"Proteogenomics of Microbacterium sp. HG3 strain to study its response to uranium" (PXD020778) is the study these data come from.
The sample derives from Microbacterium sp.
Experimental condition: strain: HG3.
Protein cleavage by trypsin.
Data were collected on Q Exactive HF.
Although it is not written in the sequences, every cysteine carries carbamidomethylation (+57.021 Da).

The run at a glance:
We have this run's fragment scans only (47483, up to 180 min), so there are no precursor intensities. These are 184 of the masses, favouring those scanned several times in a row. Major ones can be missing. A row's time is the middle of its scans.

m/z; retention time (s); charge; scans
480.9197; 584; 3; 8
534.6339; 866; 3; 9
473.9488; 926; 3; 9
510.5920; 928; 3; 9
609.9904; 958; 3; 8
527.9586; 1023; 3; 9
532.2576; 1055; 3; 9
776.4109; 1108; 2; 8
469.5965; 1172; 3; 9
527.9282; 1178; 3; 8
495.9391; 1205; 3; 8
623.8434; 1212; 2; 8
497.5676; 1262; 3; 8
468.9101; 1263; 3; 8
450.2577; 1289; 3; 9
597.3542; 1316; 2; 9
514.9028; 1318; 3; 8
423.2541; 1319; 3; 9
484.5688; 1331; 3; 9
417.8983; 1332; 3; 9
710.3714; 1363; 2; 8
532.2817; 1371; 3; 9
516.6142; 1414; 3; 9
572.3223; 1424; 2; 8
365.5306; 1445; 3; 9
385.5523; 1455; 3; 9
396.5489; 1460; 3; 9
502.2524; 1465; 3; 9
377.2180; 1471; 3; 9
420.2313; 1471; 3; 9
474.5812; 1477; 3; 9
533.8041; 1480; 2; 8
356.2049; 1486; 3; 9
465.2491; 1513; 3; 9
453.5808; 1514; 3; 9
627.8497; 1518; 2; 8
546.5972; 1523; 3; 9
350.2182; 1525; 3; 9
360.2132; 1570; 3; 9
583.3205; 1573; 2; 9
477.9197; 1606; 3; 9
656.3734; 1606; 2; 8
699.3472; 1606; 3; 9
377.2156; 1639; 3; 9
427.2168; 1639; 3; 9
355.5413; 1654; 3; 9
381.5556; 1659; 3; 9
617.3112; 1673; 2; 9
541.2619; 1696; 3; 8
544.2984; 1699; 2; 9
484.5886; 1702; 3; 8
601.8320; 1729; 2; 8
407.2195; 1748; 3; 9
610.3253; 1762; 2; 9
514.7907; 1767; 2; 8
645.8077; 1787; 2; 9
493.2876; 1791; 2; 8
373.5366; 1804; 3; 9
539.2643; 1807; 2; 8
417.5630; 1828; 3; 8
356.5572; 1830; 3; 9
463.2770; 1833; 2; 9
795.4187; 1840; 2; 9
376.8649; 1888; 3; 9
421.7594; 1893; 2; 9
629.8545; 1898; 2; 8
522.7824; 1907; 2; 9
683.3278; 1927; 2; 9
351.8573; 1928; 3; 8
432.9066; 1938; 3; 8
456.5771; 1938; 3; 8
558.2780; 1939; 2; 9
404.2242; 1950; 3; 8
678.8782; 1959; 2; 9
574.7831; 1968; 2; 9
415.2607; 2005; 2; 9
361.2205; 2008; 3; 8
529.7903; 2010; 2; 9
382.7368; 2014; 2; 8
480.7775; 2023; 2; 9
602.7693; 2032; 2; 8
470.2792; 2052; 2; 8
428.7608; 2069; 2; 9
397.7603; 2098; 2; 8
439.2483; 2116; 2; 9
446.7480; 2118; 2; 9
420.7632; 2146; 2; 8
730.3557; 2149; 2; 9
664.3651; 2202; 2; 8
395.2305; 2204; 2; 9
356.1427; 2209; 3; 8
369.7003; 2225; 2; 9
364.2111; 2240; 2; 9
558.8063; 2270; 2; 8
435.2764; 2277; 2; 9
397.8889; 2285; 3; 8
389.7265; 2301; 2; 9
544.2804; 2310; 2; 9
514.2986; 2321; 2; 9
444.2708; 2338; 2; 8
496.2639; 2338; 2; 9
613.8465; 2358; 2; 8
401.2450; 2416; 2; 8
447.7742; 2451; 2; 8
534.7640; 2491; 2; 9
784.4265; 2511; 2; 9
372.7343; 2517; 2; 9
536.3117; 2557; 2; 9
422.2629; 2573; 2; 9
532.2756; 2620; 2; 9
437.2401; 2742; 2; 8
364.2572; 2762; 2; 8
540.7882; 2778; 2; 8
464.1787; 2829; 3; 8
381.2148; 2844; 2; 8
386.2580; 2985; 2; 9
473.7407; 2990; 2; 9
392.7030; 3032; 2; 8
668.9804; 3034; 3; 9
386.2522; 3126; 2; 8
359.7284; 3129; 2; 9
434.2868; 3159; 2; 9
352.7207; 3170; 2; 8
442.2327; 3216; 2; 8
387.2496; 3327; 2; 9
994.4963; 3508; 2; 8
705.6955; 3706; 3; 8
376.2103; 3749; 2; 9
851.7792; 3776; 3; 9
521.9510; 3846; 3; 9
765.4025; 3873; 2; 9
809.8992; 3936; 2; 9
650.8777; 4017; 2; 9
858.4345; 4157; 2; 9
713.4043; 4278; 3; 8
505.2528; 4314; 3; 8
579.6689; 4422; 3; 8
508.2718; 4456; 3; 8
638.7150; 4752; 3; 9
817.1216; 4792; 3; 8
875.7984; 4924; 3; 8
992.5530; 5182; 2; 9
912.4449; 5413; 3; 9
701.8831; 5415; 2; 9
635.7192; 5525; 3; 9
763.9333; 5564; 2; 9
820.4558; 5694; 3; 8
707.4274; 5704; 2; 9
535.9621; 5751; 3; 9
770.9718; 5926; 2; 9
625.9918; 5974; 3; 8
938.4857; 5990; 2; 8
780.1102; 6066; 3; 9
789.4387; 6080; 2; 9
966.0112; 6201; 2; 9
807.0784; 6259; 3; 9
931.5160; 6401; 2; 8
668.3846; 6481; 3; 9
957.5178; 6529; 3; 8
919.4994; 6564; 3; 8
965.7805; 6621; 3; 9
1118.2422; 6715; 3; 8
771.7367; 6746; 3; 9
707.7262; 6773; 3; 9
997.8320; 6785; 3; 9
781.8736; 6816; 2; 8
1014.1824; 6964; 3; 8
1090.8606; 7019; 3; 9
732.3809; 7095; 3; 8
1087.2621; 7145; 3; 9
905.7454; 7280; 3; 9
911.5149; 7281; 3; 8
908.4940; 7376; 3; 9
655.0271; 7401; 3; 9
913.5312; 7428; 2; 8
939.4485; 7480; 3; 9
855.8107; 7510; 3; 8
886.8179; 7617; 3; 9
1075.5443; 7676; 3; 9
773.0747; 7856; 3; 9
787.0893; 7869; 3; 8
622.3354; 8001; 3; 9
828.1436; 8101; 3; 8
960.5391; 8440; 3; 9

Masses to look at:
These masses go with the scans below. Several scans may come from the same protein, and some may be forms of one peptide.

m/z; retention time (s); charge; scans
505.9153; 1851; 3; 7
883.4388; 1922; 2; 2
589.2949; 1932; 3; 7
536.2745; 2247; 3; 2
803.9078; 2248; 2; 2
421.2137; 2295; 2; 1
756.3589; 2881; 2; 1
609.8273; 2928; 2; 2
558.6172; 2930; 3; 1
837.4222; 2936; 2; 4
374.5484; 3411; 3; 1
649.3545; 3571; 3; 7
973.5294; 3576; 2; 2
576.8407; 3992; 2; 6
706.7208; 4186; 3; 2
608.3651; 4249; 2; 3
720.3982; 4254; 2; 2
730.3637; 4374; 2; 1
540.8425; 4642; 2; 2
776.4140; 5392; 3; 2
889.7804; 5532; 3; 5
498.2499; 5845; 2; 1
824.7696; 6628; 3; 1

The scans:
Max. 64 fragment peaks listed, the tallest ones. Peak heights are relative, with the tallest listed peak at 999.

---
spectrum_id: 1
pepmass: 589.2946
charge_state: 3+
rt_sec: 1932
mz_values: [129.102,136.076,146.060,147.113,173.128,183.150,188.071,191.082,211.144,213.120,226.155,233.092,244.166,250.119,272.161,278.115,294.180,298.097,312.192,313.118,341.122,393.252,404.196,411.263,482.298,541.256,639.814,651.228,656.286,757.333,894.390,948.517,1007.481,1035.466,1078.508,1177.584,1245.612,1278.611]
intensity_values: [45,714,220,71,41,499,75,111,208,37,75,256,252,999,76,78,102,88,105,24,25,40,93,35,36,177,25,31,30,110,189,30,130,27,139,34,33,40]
Best match: NYPITVALHTDHCPK, probability 99%
Peak identities: {"250.119": "a2", "136.076": "immonium Y", "183.150": "PI-CO internal", "244.166": "y2", "211.144": "PI internal", "894.390": "y7", "541.256": "y4", "1078.508": "y9", "1007.481": "y8", "757.333": "y6", "312.192": "PIT internal", "294.180": "PIT-H2O internal", "404.196": "y3", "298.097": "HC internal", "278.115": "b2", "272.161": "TVA internal", "226.155": "y2-H2O", "147.113": "y1", "129.102": "y1-H2O", "1278.611": "y11", "482.298": "PITVA internal", "411.263": "PITV internal", "1177.584": "y10", "656.286": "y5", "639.814": "y11^2"}

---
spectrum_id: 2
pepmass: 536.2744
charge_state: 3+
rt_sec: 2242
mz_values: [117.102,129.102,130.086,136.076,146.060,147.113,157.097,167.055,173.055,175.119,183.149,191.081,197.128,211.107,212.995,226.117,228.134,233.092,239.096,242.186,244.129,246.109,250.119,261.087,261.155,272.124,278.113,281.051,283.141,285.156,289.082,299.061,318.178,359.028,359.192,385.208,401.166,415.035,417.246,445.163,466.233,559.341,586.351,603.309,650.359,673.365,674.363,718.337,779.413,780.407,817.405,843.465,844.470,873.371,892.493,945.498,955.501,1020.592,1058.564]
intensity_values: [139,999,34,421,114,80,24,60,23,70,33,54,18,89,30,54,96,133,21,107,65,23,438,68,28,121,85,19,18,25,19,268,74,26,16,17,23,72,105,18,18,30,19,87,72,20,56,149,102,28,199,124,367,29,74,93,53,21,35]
Best match: NYDGVLKVDGEVGNK, probability 99%
Peak identities: {"129.102": "y1-H2O", "250.119": "a2", "136.076": "immonium Y", "817.405": "y8", "718.337": "y7", "272.124": "DGV internal", "417.246": "y4", "945.498": "y9", "603.309": "y6", "278.113": "b2", "147.113": "y1", "318.178": "y3", "261.087": "b2-NH3", "244.129": "y2-NH3", "130.086": "y1-NH3", "261.155": "y2", "401.166": "VDGE internal", "385.208": "DGVL internal"}

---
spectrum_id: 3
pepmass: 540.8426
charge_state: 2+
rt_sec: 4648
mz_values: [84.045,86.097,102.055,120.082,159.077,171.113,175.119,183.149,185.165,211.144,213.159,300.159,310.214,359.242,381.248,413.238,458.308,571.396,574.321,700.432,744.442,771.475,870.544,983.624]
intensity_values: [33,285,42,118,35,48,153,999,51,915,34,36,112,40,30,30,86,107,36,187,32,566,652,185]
Best match: PLVAEIVALR, probability 99%
Peak identities: {"183.149": "a2", "211.144": "b2", "870.544": "y8", "771.475": "y7", "86.097": "immonium L/I", "700.432": "y6", "983.624": "y9", "175.119": "y1", "310.214": "b3", "571.396": "y5", "458.308": "y4", "185.165": "LV-CO internal", "171.113": "VA internal", "102.055": "immonium E", "359.242": "y3", "213.159": "LV internal", "84.045": "immonium E-H2O", "381.248": "b4", "413.238": "LVAE internal"}

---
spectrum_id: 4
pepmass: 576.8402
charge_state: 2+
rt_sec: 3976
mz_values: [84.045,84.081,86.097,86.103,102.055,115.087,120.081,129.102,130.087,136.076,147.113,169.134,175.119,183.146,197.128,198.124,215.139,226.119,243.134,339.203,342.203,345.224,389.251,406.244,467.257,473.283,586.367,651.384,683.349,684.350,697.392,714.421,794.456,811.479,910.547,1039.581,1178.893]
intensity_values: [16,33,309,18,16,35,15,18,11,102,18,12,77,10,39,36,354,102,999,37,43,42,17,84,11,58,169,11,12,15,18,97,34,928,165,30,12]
Best match: LEVPQLQGLR, probability 99%
Peak identities: {"243.134": "b2", "811.479": "y7", "215.139": "a2", "86.097": "immonium L/I", "586.367": "y5", "910.547": "y8", "226.119": "PQ internal", "714.421": "y6", "406.244": "y7^2", "175.119": "y1", "473.283": "y4", "342.203": "b3", "345.224": "y3", "197.128": "VP internal", "339.203": "PQL internal", "198.124": "PQ-CO internal", "794.456": "y7-NH3", "1039.581": "y9", "697.392": "y6-NH3", "84.045": "immonium E-H2O", "102.055": "immonium E", "169.134": "VP-CO internal"}

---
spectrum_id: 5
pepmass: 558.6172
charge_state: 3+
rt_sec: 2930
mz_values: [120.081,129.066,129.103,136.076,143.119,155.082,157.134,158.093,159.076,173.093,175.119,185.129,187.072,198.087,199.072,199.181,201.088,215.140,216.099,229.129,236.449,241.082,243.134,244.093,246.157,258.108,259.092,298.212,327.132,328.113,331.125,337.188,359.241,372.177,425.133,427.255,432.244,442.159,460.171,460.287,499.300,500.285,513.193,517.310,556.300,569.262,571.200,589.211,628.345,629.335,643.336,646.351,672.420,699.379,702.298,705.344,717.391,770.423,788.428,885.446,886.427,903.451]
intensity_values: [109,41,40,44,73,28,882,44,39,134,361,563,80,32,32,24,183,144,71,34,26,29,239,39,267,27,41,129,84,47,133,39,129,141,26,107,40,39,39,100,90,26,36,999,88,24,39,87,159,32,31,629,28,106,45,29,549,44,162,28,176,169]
Best match: AIIEESQDAAEGTLAR, probability 99%
Peak identities: {"517.310": "y5", "157.134": "a2", "646.351": "y6", "185.129": "b2", "717.391": "y7", "175.119": "y1", "246.157": "y2", "243.134": "IE internal", "201.088": "AE internal", "903.451": "y9", "788.428": "y8", "628.345": "y6-H2O", "215.140": "TL internal", "372.177": "IEE internal", "173.093": "AE-CO internal", "331.125": "SQD internal", "298.212": "b3", "359.241": "y3", "427.255": "b4", "699.379": "y7-H2O", "460.287": "y4", "499.300": "y5-H2O", "556.300": "b5", "187.072": "DA internal", "216.099": "SQ internal", "158.093": "y1-NH3", "770.423": "y8-H2O", "259.092": "EE internal", "159.076": "GT internal", "460.171": "ESQD internal", "244.093": "QD internal", "229.129": "y2-NH3", "198.087": "SQ-H2O internal", "643.336": "b6", "241.082": "EE-H2O internal", "885.446": "y9-H2O", "258.108": "DAA internal", "500.285": "y5-NH3"}

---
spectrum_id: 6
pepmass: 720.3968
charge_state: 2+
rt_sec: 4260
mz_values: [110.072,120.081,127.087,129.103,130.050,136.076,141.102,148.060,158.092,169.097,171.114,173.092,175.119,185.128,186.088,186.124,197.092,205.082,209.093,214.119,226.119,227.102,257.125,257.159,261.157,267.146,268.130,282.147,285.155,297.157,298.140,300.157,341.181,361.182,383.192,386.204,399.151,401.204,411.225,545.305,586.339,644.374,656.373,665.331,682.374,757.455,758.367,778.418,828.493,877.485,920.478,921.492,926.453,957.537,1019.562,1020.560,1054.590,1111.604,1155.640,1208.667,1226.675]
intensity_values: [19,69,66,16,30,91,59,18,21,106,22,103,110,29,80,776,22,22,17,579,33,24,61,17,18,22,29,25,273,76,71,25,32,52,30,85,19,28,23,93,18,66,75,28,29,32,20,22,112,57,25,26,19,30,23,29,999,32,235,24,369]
Best match: NVATPEALVALGER, probability 99%
Peak identities: {"1054.590": "y10", "186.124": "a2", "214.119": "b2", "1226.675": "y12", "285.155": "b3", "1155.640": "y11", "828.493": "y8", "175.119": "y1", "173.092": "AT internal", "545.305": "y5", "386.204": "b4", "298.140": "PEA internal", "644.374": "y6", "877.485": "b9-H2O", "361.182": "y3", "757.455": "y7", "957.537": "y9", "268.130": "b3-NH3", "665.331": "b7-H2O", "227.102": "PE internal", "1208.667": "y12-H2O", "411.225": "PEAL internal", "197.092": "b2-NH3", "171.114": "VA internal", "267.146": "b3-H2O", "158.092": "y1-NH3", "257.159": "a3", "209.093": "PE-H2O internal"}
Apparently also in the isolation window: ALDTLPAPAQVSAGE [z=2] - y1 148.060, b2 185.128, y2 205.082, b3 300.157, b4 401.204, b7 682.374, y8 758.367, y10 926.453

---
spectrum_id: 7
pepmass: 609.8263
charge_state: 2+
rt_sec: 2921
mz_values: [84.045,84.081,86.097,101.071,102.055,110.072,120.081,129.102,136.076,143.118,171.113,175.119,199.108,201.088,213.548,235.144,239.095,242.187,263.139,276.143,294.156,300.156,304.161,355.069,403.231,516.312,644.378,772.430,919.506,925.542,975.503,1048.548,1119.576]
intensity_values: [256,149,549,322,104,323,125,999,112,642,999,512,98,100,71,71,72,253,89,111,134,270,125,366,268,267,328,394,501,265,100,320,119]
Best match: VAEFQQIVER, probability 99%
Peak identities: {"171.113": "b2", "143.118": "a2", "86.097": "immonium L/I", "175.119": "y1", "919.506": "y7", "772.430": "y6", "644.378": "y5", "101.071": "immonium Q", "1048.548": "y8", "300.156": "b3", "403.231": "y3", "516.312": "y4", "84.045": "immonium E-H2O", "120.081": "immonium F", "304.161": "y2", "1119.576": "y9", "102.055": "immonium E", "201.088": "AE internal"}

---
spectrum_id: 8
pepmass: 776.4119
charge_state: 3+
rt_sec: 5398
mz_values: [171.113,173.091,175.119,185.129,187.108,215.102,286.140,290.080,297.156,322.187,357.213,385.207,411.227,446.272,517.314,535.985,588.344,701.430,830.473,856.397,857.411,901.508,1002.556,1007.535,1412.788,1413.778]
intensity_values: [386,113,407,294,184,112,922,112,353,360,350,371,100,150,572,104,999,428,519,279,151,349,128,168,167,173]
Best match: GLDVICEKPLAETAEIAATVAR, probability 99%
Peak identities: {"588.344": "y6", "286.140": "b3", "517.314": "y5", "830.473": "y8", "701.430": "y7", "175.119": "y1", "171.113": "b2", "385.207": "b4", "357.213": "a4", "901.508": "y9", "185.129": "LA internal", "187.108": "DV-CO internal", "446.272": "y4", "1002.556": "y10", "173.091": "TA internal", "215.102": "DV internal", "290.080": "CE internal", "411.227": "PLAE internal"}

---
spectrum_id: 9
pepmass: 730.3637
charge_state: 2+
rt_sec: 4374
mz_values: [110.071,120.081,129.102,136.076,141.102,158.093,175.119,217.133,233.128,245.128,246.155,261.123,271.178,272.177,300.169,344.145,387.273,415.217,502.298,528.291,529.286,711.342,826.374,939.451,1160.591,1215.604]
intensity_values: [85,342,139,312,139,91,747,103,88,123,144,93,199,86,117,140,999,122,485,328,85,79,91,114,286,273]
Best match: FPYLIDQASYSR, probability 90%
Peak identities: {"175.119": "y1", "120.081": "immonium F", "136.076": "immonium Y", "1215.604": "y10", "245.128": "b2", "939.451": "y8", "217.133": "a2", "158.093": "y1-NH3", "826.374": "y7", "711.342": "y6"}

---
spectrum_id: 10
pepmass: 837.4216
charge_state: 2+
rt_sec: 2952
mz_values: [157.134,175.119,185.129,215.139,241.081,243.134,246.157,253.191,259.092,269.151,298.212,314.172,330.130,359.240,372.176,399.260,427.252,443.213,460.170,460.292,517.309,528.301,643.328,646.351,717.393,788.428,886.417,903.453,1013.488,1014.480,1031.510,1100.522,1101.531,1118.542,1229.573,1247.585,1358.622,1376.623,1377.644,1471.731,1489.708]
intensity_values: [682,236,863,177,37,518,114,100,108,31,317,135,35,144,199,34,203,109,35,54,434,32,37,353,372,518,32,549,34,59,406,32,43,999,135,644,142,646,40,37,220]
Same neutral mass as scan 5, in a different charge state and at about the same time. Recurring here: that scan's y2, y3, y4, y5, y6, y7, y8 and y9.
Best match: AIIEESQDAAEGTLAR, probability 99%
Peak identities: {"1118.542": "y11", "185.129": "b2", "157.134": "a2", "1376.623": "y13", "1247.585": "y12", "903.453": "y9", "243.134": "IE internal", "788.428": "y8", "517.309": "y5", "1031.510": "y10", "717.393": "y7", "646.351": "y6", "298.212": "b3", "175.119": "y1", "1489.708": "y14", "427.252": "b4", "372.176": "IEE internal", "215.139": "TL internal", "359.240": "y3", "1358.622": "y13-H2O", "1229.573": "y12-H2O", "246.157": "y2", "259.092": "EE internal", "1014.480": "y10-NH3", "460.292": "y4", "1101.531": "y11-H2O+i", "643.328": "b6", "241.081": "EE-H2O internal", "460.170": "ESQD internal", "1013.488": "y10-H2O", "399.260": "a4", "1100.522": "y11-H2O", "886.417": "b8"}

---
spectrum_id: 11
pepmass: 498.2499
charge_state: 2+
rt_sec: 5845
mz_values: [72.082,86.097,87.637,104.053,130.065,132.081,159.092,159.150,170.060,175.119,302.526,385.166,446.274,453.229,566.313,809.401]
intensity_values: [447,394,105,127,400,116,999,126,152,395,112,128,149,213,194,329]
Best match: WGWIFMR, probability 99%
Peak identities: {"159.092": "immonium W", "175.119": "y1", "86.097": "immonium L/I", "809.401": "y6", "453.229": "y3", "566.313": "y4", "104.053": "immonium M"}

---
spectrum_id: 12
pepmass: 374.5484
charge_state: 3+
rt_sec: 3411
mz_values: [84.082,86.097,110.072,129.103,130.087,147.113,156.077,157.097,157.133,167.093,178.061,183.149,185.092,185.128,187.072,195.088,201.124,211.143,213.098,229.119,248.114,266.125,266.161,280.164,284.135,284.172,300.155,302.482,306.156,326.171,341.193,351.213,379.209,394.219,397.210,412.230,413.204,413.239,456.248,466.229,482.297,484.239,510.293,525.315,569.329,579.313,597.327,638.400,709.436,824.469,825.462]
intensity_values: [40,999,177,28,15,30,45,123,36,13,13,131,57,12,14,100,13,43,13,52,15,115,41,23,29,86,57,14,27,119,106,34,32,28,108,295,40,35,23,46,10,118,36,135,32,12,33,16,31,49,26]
Best match: SPIDALLAGHK, probability 99%
Peak identities: {"86.097": "immonium L/I", "412.230": "y4", "110.072": "immonium H", "525.315": "y5", "183.149": "PI-CO internal", "157.097": "a2", "326.171": "PID internal", "484.239": "b5", "266.125": "AGH internal", "397.210": "PIDA internal", "341.193": "y3", "195.088": "GH internal", "284.172": "y2", "185.092": "b2", "300.155": "IDA internal", "229.119": "ID internal", "824.469": "y8", "466.229": "b5-H2O", "211.143": "PI internal", "266.161": "y2-H2O", "413.204": "b4", "84.082": "immonium K-NH3", "510.293": "PIDAL internal", "157.133": "AL-CO internal", "413.239": "IDAL internal", "597.327": "b6", "379.209": "LAGH internal", "569.329": "a6", "709.436": "y7", "147.113": "y1", "394.219": "y4-H2O", "129.103": "y1-H2O", "280.164": "b3-H2O", "456.248": "a5", "638.400": "y6", "130.087": "y1-NH3", "187.072": "DA internal", "201.124": "ID-CO internal", "167.093": "GH-CO internal", "579.313": "b6-H2O", "185.128": "AL internal"}

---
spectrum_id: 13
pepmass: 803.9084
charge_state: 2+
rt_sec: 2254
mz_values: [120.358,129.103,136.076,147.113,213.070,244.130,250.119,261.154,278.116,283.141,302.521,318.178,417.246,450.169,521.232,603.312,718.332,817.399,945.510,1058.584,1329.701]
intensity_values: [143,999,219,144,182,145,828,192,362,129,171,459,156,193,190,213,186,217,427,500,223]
Same neutral mass as scan 2, in a different charge state and at about the same time. The peaks in common include scan 2's y1, y2, y3, y4, y6, y7, y8 and y9.
Best match: NYDGVLKVDGEVGNK, probability 99%
Peak identities: {"129.103": "y1-H2O", "250.119": "a2", "1058.584": "y10", "318.178": "y3", "945.510": "y9", "278.116": "b2", "1329.701": "y13", "136.076": "immonium Y", "817.399": "y8", "603.312": "y6", "450.169": "b4", "261.154": "y2", "718.332": "y7", "417.246": "y4", "244.130": "y2-NH3", "147.113": "y1"}

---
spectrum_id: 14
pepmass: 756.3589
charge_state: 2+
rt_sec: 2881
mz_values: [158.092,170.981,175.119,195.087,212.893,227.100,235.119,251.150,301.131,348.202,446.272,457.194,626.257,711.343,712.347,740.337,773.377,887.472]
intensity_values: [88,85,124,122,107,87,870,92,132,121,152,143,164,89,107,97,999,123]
Best match: unassigned

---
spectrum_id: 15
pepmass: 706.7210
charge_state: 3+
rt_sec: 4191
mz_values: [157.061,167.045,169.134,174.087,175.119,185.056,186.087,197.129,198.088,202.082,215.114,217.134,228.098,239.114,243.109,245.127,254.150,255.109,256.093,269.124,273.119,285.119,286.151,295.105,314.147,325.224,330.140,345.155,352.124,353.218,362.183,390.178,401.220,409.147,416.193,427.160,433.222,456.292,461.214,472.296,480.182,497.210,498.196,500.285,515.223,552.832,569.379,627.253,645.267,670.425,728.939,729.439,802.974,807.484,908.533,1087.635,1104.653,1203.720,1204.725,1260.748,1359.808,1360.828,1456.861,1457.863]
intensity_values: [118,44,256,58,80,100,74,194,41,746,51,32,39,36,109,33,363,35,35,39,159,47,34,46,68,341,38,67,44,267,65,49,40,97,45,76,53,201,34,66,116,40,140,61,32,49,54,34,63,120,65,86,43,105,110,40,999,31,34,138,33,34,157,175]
Best match: SNAGGGAFPVGVPVTHTIPALR, probability 99%
Peak identities: {"1104.653": "y10", "202.082": "b2", "254.150": "PVG internal", "353.218": "PVGV internal", "169.134": "PV-CO internal", "456.292": "y4", "197.129": "PV internal", "1457.863": "y14+i", "273.119": "b3", "1456.861": "y14", "498.196": "b7-NH3", "1260.748": "y12", "670.425": "y6", "908.533": "y8", "243.109": "NAG internal", "807.484": "y7", "185.056": "b2-NH3", "729.439": "y14^2+i", "175.119": "y1", "427.160": "b6-NH3", "186.087": "NA internal", "728.939": "y14^2", "645.267": "b8-NH3", "174.087": "a2", "569.379": "y5", "552.832": "y10^2", "497.210": "b7-H2O", "401.220": "FPVG internal", "1087.635": "y10-NH3", "330.140": "b4", "239.114": "TH internal", "255.109": "b3-H2O", "256.093": "b3-NH3", "1204.725": "y11+i", "245.127": "a3", "1359.808": "y13", "515.223": "b7", "1203.720": "y11"}

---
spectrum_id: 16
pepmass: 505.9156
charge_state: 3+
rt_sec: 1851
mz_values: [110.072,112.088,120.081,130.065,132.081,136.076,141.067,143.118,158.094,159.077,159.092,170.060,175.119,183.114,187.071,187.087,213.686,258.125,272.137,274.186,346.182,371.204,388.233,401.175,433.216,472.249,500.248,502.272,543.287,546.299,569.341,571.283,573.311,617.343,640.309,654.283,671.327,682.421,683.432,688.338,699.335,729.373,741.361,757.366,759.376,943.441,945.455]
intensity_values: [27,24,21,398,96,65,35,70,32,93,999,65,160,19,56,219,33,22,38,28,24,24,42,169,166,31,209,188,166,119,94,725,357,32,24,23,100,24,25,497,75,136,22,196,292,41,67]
Best match: RDEVAWADANNVR, probability 99%
Peak identities: {"159.092": "immonium W", "571.283": "b5", "688.338": "y6", "573.311": "y5", "759.376": "y7", "500.248": "b4", "757.366": "b6", "502.272": "y4", "401.175": "b3", "543.287": "a5", "175.119": "y1", "729.373": "a6", "159.077": "AD-CO internal", "945.455": "y8", "187.071": "AD internal", "388.233": "y3", "943.441": "b8", "272.137": "b2", "158.094": "y1-NH3", "472.249": "a4", "274.186": "y2", "112.088": "immonium R-NH3", "371.204": "y3-NH3", "258.125": "AW internal", "741.361": "y7-H2O"}
Apparently also in the isolation window: VRDVVLNTAISGNR [z=3] - y3 346.182, y4 433.216, y5 546.299, b5 569.341, b6 682.421

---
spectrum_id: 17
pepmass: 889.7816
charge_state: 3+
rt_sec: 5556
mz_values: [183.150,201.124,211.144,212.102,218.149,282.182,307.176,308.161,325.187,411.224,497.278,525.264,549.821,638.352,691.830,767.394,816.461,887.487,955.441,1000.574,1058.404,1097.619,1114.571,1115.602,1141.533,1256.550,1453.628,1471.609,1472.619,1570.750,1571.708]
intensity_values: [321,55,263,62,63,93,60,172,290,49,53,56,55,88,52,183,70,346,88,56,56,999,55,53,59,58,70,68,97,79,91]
Best match: NPIFQSHMWDGSAVPLAENIEIAK, probability 90%
Peak identities: {"1097.619": "y10", "887.487": "y8", "183.150": "PI-CO internal", "325.187": "b3", "211.144": "PI internal", "308.161": "b3-NH3", "282.182": "PLA internal", "638.352": "PLAENI internal", "955.441": "b8", "1453.628": "b13-H2O", "816.461": "y7", "218.149": "y2", "212.102": "b2", "307.176": "b3-H2O", "1141.533": "b9", "1256.550": "b10", "525.264": "PLAEN internal", "1000.574": "y9", "201.124": "y2-NH3", "411.224": "PLAE internal"}

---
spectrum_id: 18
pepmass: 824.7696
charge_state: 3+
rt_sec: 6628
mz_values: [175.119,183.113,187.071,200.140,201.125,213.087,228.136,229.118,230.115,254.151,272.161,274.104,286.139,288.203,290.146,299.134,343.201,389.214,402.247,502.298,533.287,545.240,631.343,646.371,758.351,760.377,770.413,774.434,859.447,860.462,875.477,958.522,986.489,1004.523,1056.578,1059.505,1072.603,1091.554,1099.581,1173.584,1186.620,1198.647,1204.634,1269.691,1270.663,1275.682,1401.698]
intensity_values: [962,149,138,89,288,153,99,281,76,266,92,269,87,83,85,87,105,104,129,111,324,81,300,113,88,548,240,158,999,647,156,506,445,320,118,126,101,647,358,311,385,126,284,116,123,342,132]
Best match: LSAASAATAKDDAIDLVVEELVDR, probability 99%
Peak identities: {"859.447": "y7", "175.119": "y1", "760.377": "y6", "958.522": "y8", "1186.620": "y10", "1173.584": "b13", "631.343": "y5", "201.125": "b2", "229.118": "ID internal", "254.151": "b3-H2O", "183.113": "b2-H2O", "187.071": "DA internal", "1401.698": "b15", "502.298": "y4", "343.201": "b4", "389.214": "y3", "272.161": "b3", "200.140": "AK internal", "290.146": "y2", "230.115": "SAA internal"}
Apparently also in the isolation window: REGINTVSELVALSETQLMNIR [z=3] - y2 288.203, y3 402.247, y4 533.287, y5 646.371, b7 770.413, y6 774.434, y7 875.477, b9 986.489, y8 1004.523, y9 1091.554, b10 1099.581, b11 1198.647, y10 1204.634, y11 1275.682

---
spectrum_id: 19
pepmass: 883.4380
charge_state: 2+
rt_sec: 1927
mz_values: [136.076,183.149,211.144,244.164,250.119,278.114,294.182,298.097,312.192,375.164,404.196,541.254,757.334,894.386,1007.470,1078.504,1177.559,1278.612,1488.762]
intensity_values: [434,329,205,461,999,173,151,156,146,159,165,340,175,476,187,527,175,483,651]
The same neutral mass as scan 1, at another charge and at about the same time. The peaks in common include scan 1's y3, y4, y6, y7, y8, y9, y10 and y11.
Best match: NYPITVALHTDHCPK, probability 99%
Peak identities: {"250.119": "a2", "1488.762": "y13", "1078.504": "y9", "1278.612": "y11", "894.386": "y7", "244.164": "y2", "136.076": "immonium Y", "541.254": "y4", "183.149": "PI-CO internal", "211.144": "PI internal", "1007.470": "y8", "1177.559": "y10", "757.334": "y6", "278.114": "b2", "404.196": "y3", "375.164": "b3", "298.097": "HC internal", "294.182": "PIT-H2O internal", "312.192": "PIT internal"}

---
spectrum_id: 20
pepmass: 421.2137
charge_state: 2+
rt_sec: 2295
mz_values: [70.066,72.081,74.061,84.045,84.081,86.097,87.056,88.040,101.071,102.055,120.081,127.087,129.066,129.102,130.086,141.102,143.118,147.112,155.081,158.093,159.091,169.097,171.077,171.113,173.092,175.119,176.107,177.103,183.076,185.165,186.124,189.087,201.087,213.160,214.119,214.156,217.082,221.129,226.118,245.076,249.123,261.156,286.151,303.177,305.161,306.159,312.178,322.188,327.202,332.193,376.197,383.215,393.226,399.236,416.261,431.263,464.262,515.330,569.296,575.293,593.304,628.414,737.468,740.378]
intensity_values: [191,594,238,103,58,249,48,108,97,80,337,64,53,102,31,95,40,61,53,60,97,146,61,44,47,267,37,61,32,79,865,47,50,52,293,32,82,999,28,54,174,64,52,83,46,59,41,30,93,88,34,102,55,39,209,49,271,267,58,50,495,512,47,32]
Best match: TFEAAFR, probability 99%
Peak identities: {"221.129": "a2", "593.304": "y5", "120.081": "immonium F", "464.262": "y4", "175.119": "y1", "74.061": "a1", "249.123": "b2", "84.045": "immonium E-H2O", "102.055": "immonium E", "158.093": "y1-NH3", "393.226": "y3", "575.293": "y5-H2O", "305.161": "y2-NH3", "376.197": "y3-NH3", "740.378": "y6", "322.188": "y2"}
Apparently also in the isolation window: NVLVIGAR [z=2] - b2 214.119, y3 303.177, b3 327.202, y4 416.261, y5 515.330, y6 628.414

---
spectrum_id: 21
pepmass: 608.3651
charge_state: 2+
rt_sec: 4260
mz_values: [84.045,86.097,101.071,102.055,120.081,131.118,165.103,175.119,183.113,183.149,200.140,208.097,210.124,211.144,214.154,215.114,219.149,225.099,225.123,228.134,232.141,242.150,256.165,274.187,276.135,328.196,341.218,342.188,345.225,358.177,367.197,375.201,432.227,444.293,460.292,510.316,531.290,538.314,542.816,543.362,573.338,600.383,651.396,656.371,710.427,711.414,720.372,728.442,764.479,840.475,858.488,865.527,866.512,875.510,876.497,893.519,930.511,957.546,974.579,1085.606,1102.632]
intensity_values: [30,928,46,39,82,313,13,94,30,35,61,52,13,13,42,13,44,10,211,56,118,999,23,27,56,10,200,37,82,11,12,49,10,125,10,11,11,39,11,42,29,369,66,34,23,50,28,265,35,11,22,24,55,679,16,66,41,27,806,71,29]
Best match: IQVFQGVVIGR, probability 99%
Peak identities: {"242.150": "b2", "86.097": "immonium L/I", "974.579": "y9", "875.510": "y8", "600.383": "y6", "728.442": "y7", "225.123": "b2-NH3", "341.218": "b3", "444.293": "y4", "232.141": "y2", "175.119": "y1", "345.225": "y3", "120.081": "immonium F", "1085.606": "y10-NH3", "200.140": "QV-CO internal", "276.135": "FQ internal", "228.134": "QV internal", "711.414": "y7-NH3", "375.201": "QVF internal", "101.071": "immonium Q", "214.154": "a2", "543.362": "y5", "84.045": "immonium Q-NH3", "1102.632": "y10", "957.546": "y9-NH3", "256.165": "GVV internal", "858.488": "y8-NH3", "215.114": "y2-NH3", "328.196": "y3-NH3", "432.227": "VFQG internal"}
Apparently also in the isolation window: RANPVLLEPLM[Oxidation]AVEVR [z=3] - y2 274.187, b3 342.188, y5 573.338, b6 651.396, y6 720.372, b7 764.479, b8 893.519, y8 930.511

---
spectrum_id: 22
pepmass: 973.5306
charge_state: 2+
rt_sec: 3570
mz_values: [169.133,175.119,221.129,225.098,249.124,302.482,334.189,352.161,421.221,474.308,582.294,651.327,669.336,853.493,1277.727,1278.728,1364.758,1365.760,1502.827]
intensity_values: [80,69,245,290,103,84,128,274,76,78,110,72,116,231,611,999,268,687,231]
Best match: TFPVHSPVIDHIEVVTR, probability 90%
Peak identities: {"1277.727": "y11", "225.098": "HS internal", "1364.758": "y12", "221.129": "a2", "853.493": "y7", "334.189": "PVH internal", "669.336": "b6", "249.124": "b2", "474.308": "y4", "421.221": "PVHS internal", "651.327": "b6-H2O", "175.119": "y1"}

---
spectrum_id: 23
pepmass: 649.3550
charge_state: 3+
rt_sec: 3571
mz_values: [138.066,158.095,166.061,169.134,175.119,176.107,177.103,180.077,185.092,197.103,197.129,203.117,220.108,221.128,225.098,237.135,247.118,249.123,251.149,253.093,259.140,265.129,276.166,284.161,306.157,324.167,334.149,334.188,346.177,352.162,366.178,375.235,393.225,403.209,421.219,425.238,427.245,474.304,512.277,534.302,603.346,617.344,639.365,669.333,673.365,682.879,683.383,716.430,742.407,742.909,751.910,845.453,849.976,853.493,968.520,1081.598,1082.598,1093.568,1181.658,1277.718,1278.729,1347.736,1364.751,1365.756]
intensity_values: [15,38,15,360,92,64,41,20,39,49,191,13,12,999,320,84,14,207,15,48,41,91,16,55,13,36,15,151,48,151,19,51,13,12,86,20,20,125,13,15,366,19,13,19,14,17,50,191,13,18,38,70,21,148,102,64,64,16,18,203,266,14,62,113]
Same neutral mass as scan 22, in a different charge state and at about the same time. Recurring here: that scan's b2, b6, y1, y4, y7, y11 and y12.
Best match: TFPVHSPVIDHIEVVTR, probability 99%
Peak identities: {"221.128": "a2", "603.346": "y5", "169.134": "PV-CO internal", "225.098": "HS internal", "1278.729": "y11+i", "249.123": "b2", "1277.718": "y11", "197.129": "PV internal", "716.430": "y6", "334.188": "PVH internal", "853.493": "y7", "474.304": "y4", "968.520": "y8", "175.119": "y1", "421.219": "PVHS internal", "237.135": "VH internal", "1082.598": "y9+i", "1081.598": "y9", "1364.751": "y12", "284.161": "SPV internal", "375.235": "y3", "197.103": "HS-CO internal", "346.177": "b3", "253.093": "DH internal", "259.140": "y2-NH3", "185.092": "SP internal", "158.095": "y1-NH3", "324.167": "VHS internal", "425.238": "PVID internal", "427.245": "y7^2", "366.178": "IDH internal", "617.344": "PVHSPV internal", "669.333": "b6", "742.909": "y13-H2O^2+i", "682.879": "y12^2", "276.166": "y2", "1093.568": "b10", "251.149": "HI internal", "534.302": "y14^3", "1347.736": "y12-NH3", "742.407": "y13-H2O^2", "639.365": "y11^2", "306.157": "VHS-H2O internal"}

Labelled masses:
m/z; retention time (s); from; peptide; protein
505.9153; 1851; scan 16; RDEVAWADANNVR; -
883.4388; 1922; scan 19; NYPITVALHTDHCPK; fba
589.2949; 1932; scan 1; NYPITVALHTDHCPK; fba
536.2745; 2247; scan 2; NYDGVLKVDGEVGNK; fba
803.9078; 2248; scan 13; NYDGVLKVDGEVGNK; fba
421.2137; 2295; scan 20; TFEAAFR; Glucose-6-phosphate isomerase (A0AAJ5VDY1)
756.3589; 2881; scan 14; unknown; -
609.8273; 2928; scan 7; VAEFQQIVER; -
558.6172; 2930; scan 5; AIIEESQDAAEGTLAR; -
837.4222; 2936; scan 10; AIIEESQDAAEGTLAR; -
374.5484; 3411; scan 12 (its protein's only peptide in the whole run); SPIDALLAGHK; Transcriptional regulator (A0A4Y4B345) (rests on one peptide)
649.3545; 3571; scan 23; TFPVHSPVIDHIEVVTR; rplS
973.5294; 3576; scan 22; TFPVHSPVIDHIEVVTR; rplS
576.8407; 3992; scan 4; LEVPQLQGLR; Glucose-6-phosphate isomerase (A0AAJ5VDY1)
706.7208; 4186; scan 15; SNAGGGAFPVGVPVTHTIPALR; -
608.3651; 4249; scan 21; IQVFQGVVIGR; rplS
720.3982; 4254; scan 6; NVATPEALVALGER; -
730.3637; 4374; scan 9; FPYLIDQASYSR; -
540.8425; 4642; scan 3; PLVAEIVALR; Glucose-6-phosphate isomerase (A0AAJ5VDY1)
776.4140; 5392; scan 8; GLDVICEKPLAETAEIAATVAR; -
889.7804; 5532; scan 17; NPIFQSHMWDGSAVPLAENIEIAK; fba
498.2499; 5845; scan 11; WGWIFMR; Succinate dehydrogenase hydrophobic membrane anchor subunit (A0ACD4B9X7)
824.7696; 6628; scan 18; LSAASAATAKDDAIDLVVEELVDR; -

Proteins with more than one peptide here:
- Scans 1, 2, 13, 17 and 19: 3 peptides of Fructose-bisphosphate aldolase (fba, A0A4Y4B516, Microbacterium maritypicum). These scans cover residues 85-99, 122-145 and 293-307 of its 342 residues.
- Scans 3, 4 and 20: 3 peptides of Glucose-6-phosphate isomerase (PWF71_07310, A0AAJ5VDY1, Microbacterium maritypicum). These scans cover residues 62-71, 147-153 and 427-436 of its 535 residues.
- Scans 21, 22 and 23: 2 peptides of Large ribosomal subunit protein bL19 (rplS, A0A4Y4B2M0, Microbacterium maritypicum). These scans cover residues 45-55 and 78-94 of its 121 residues.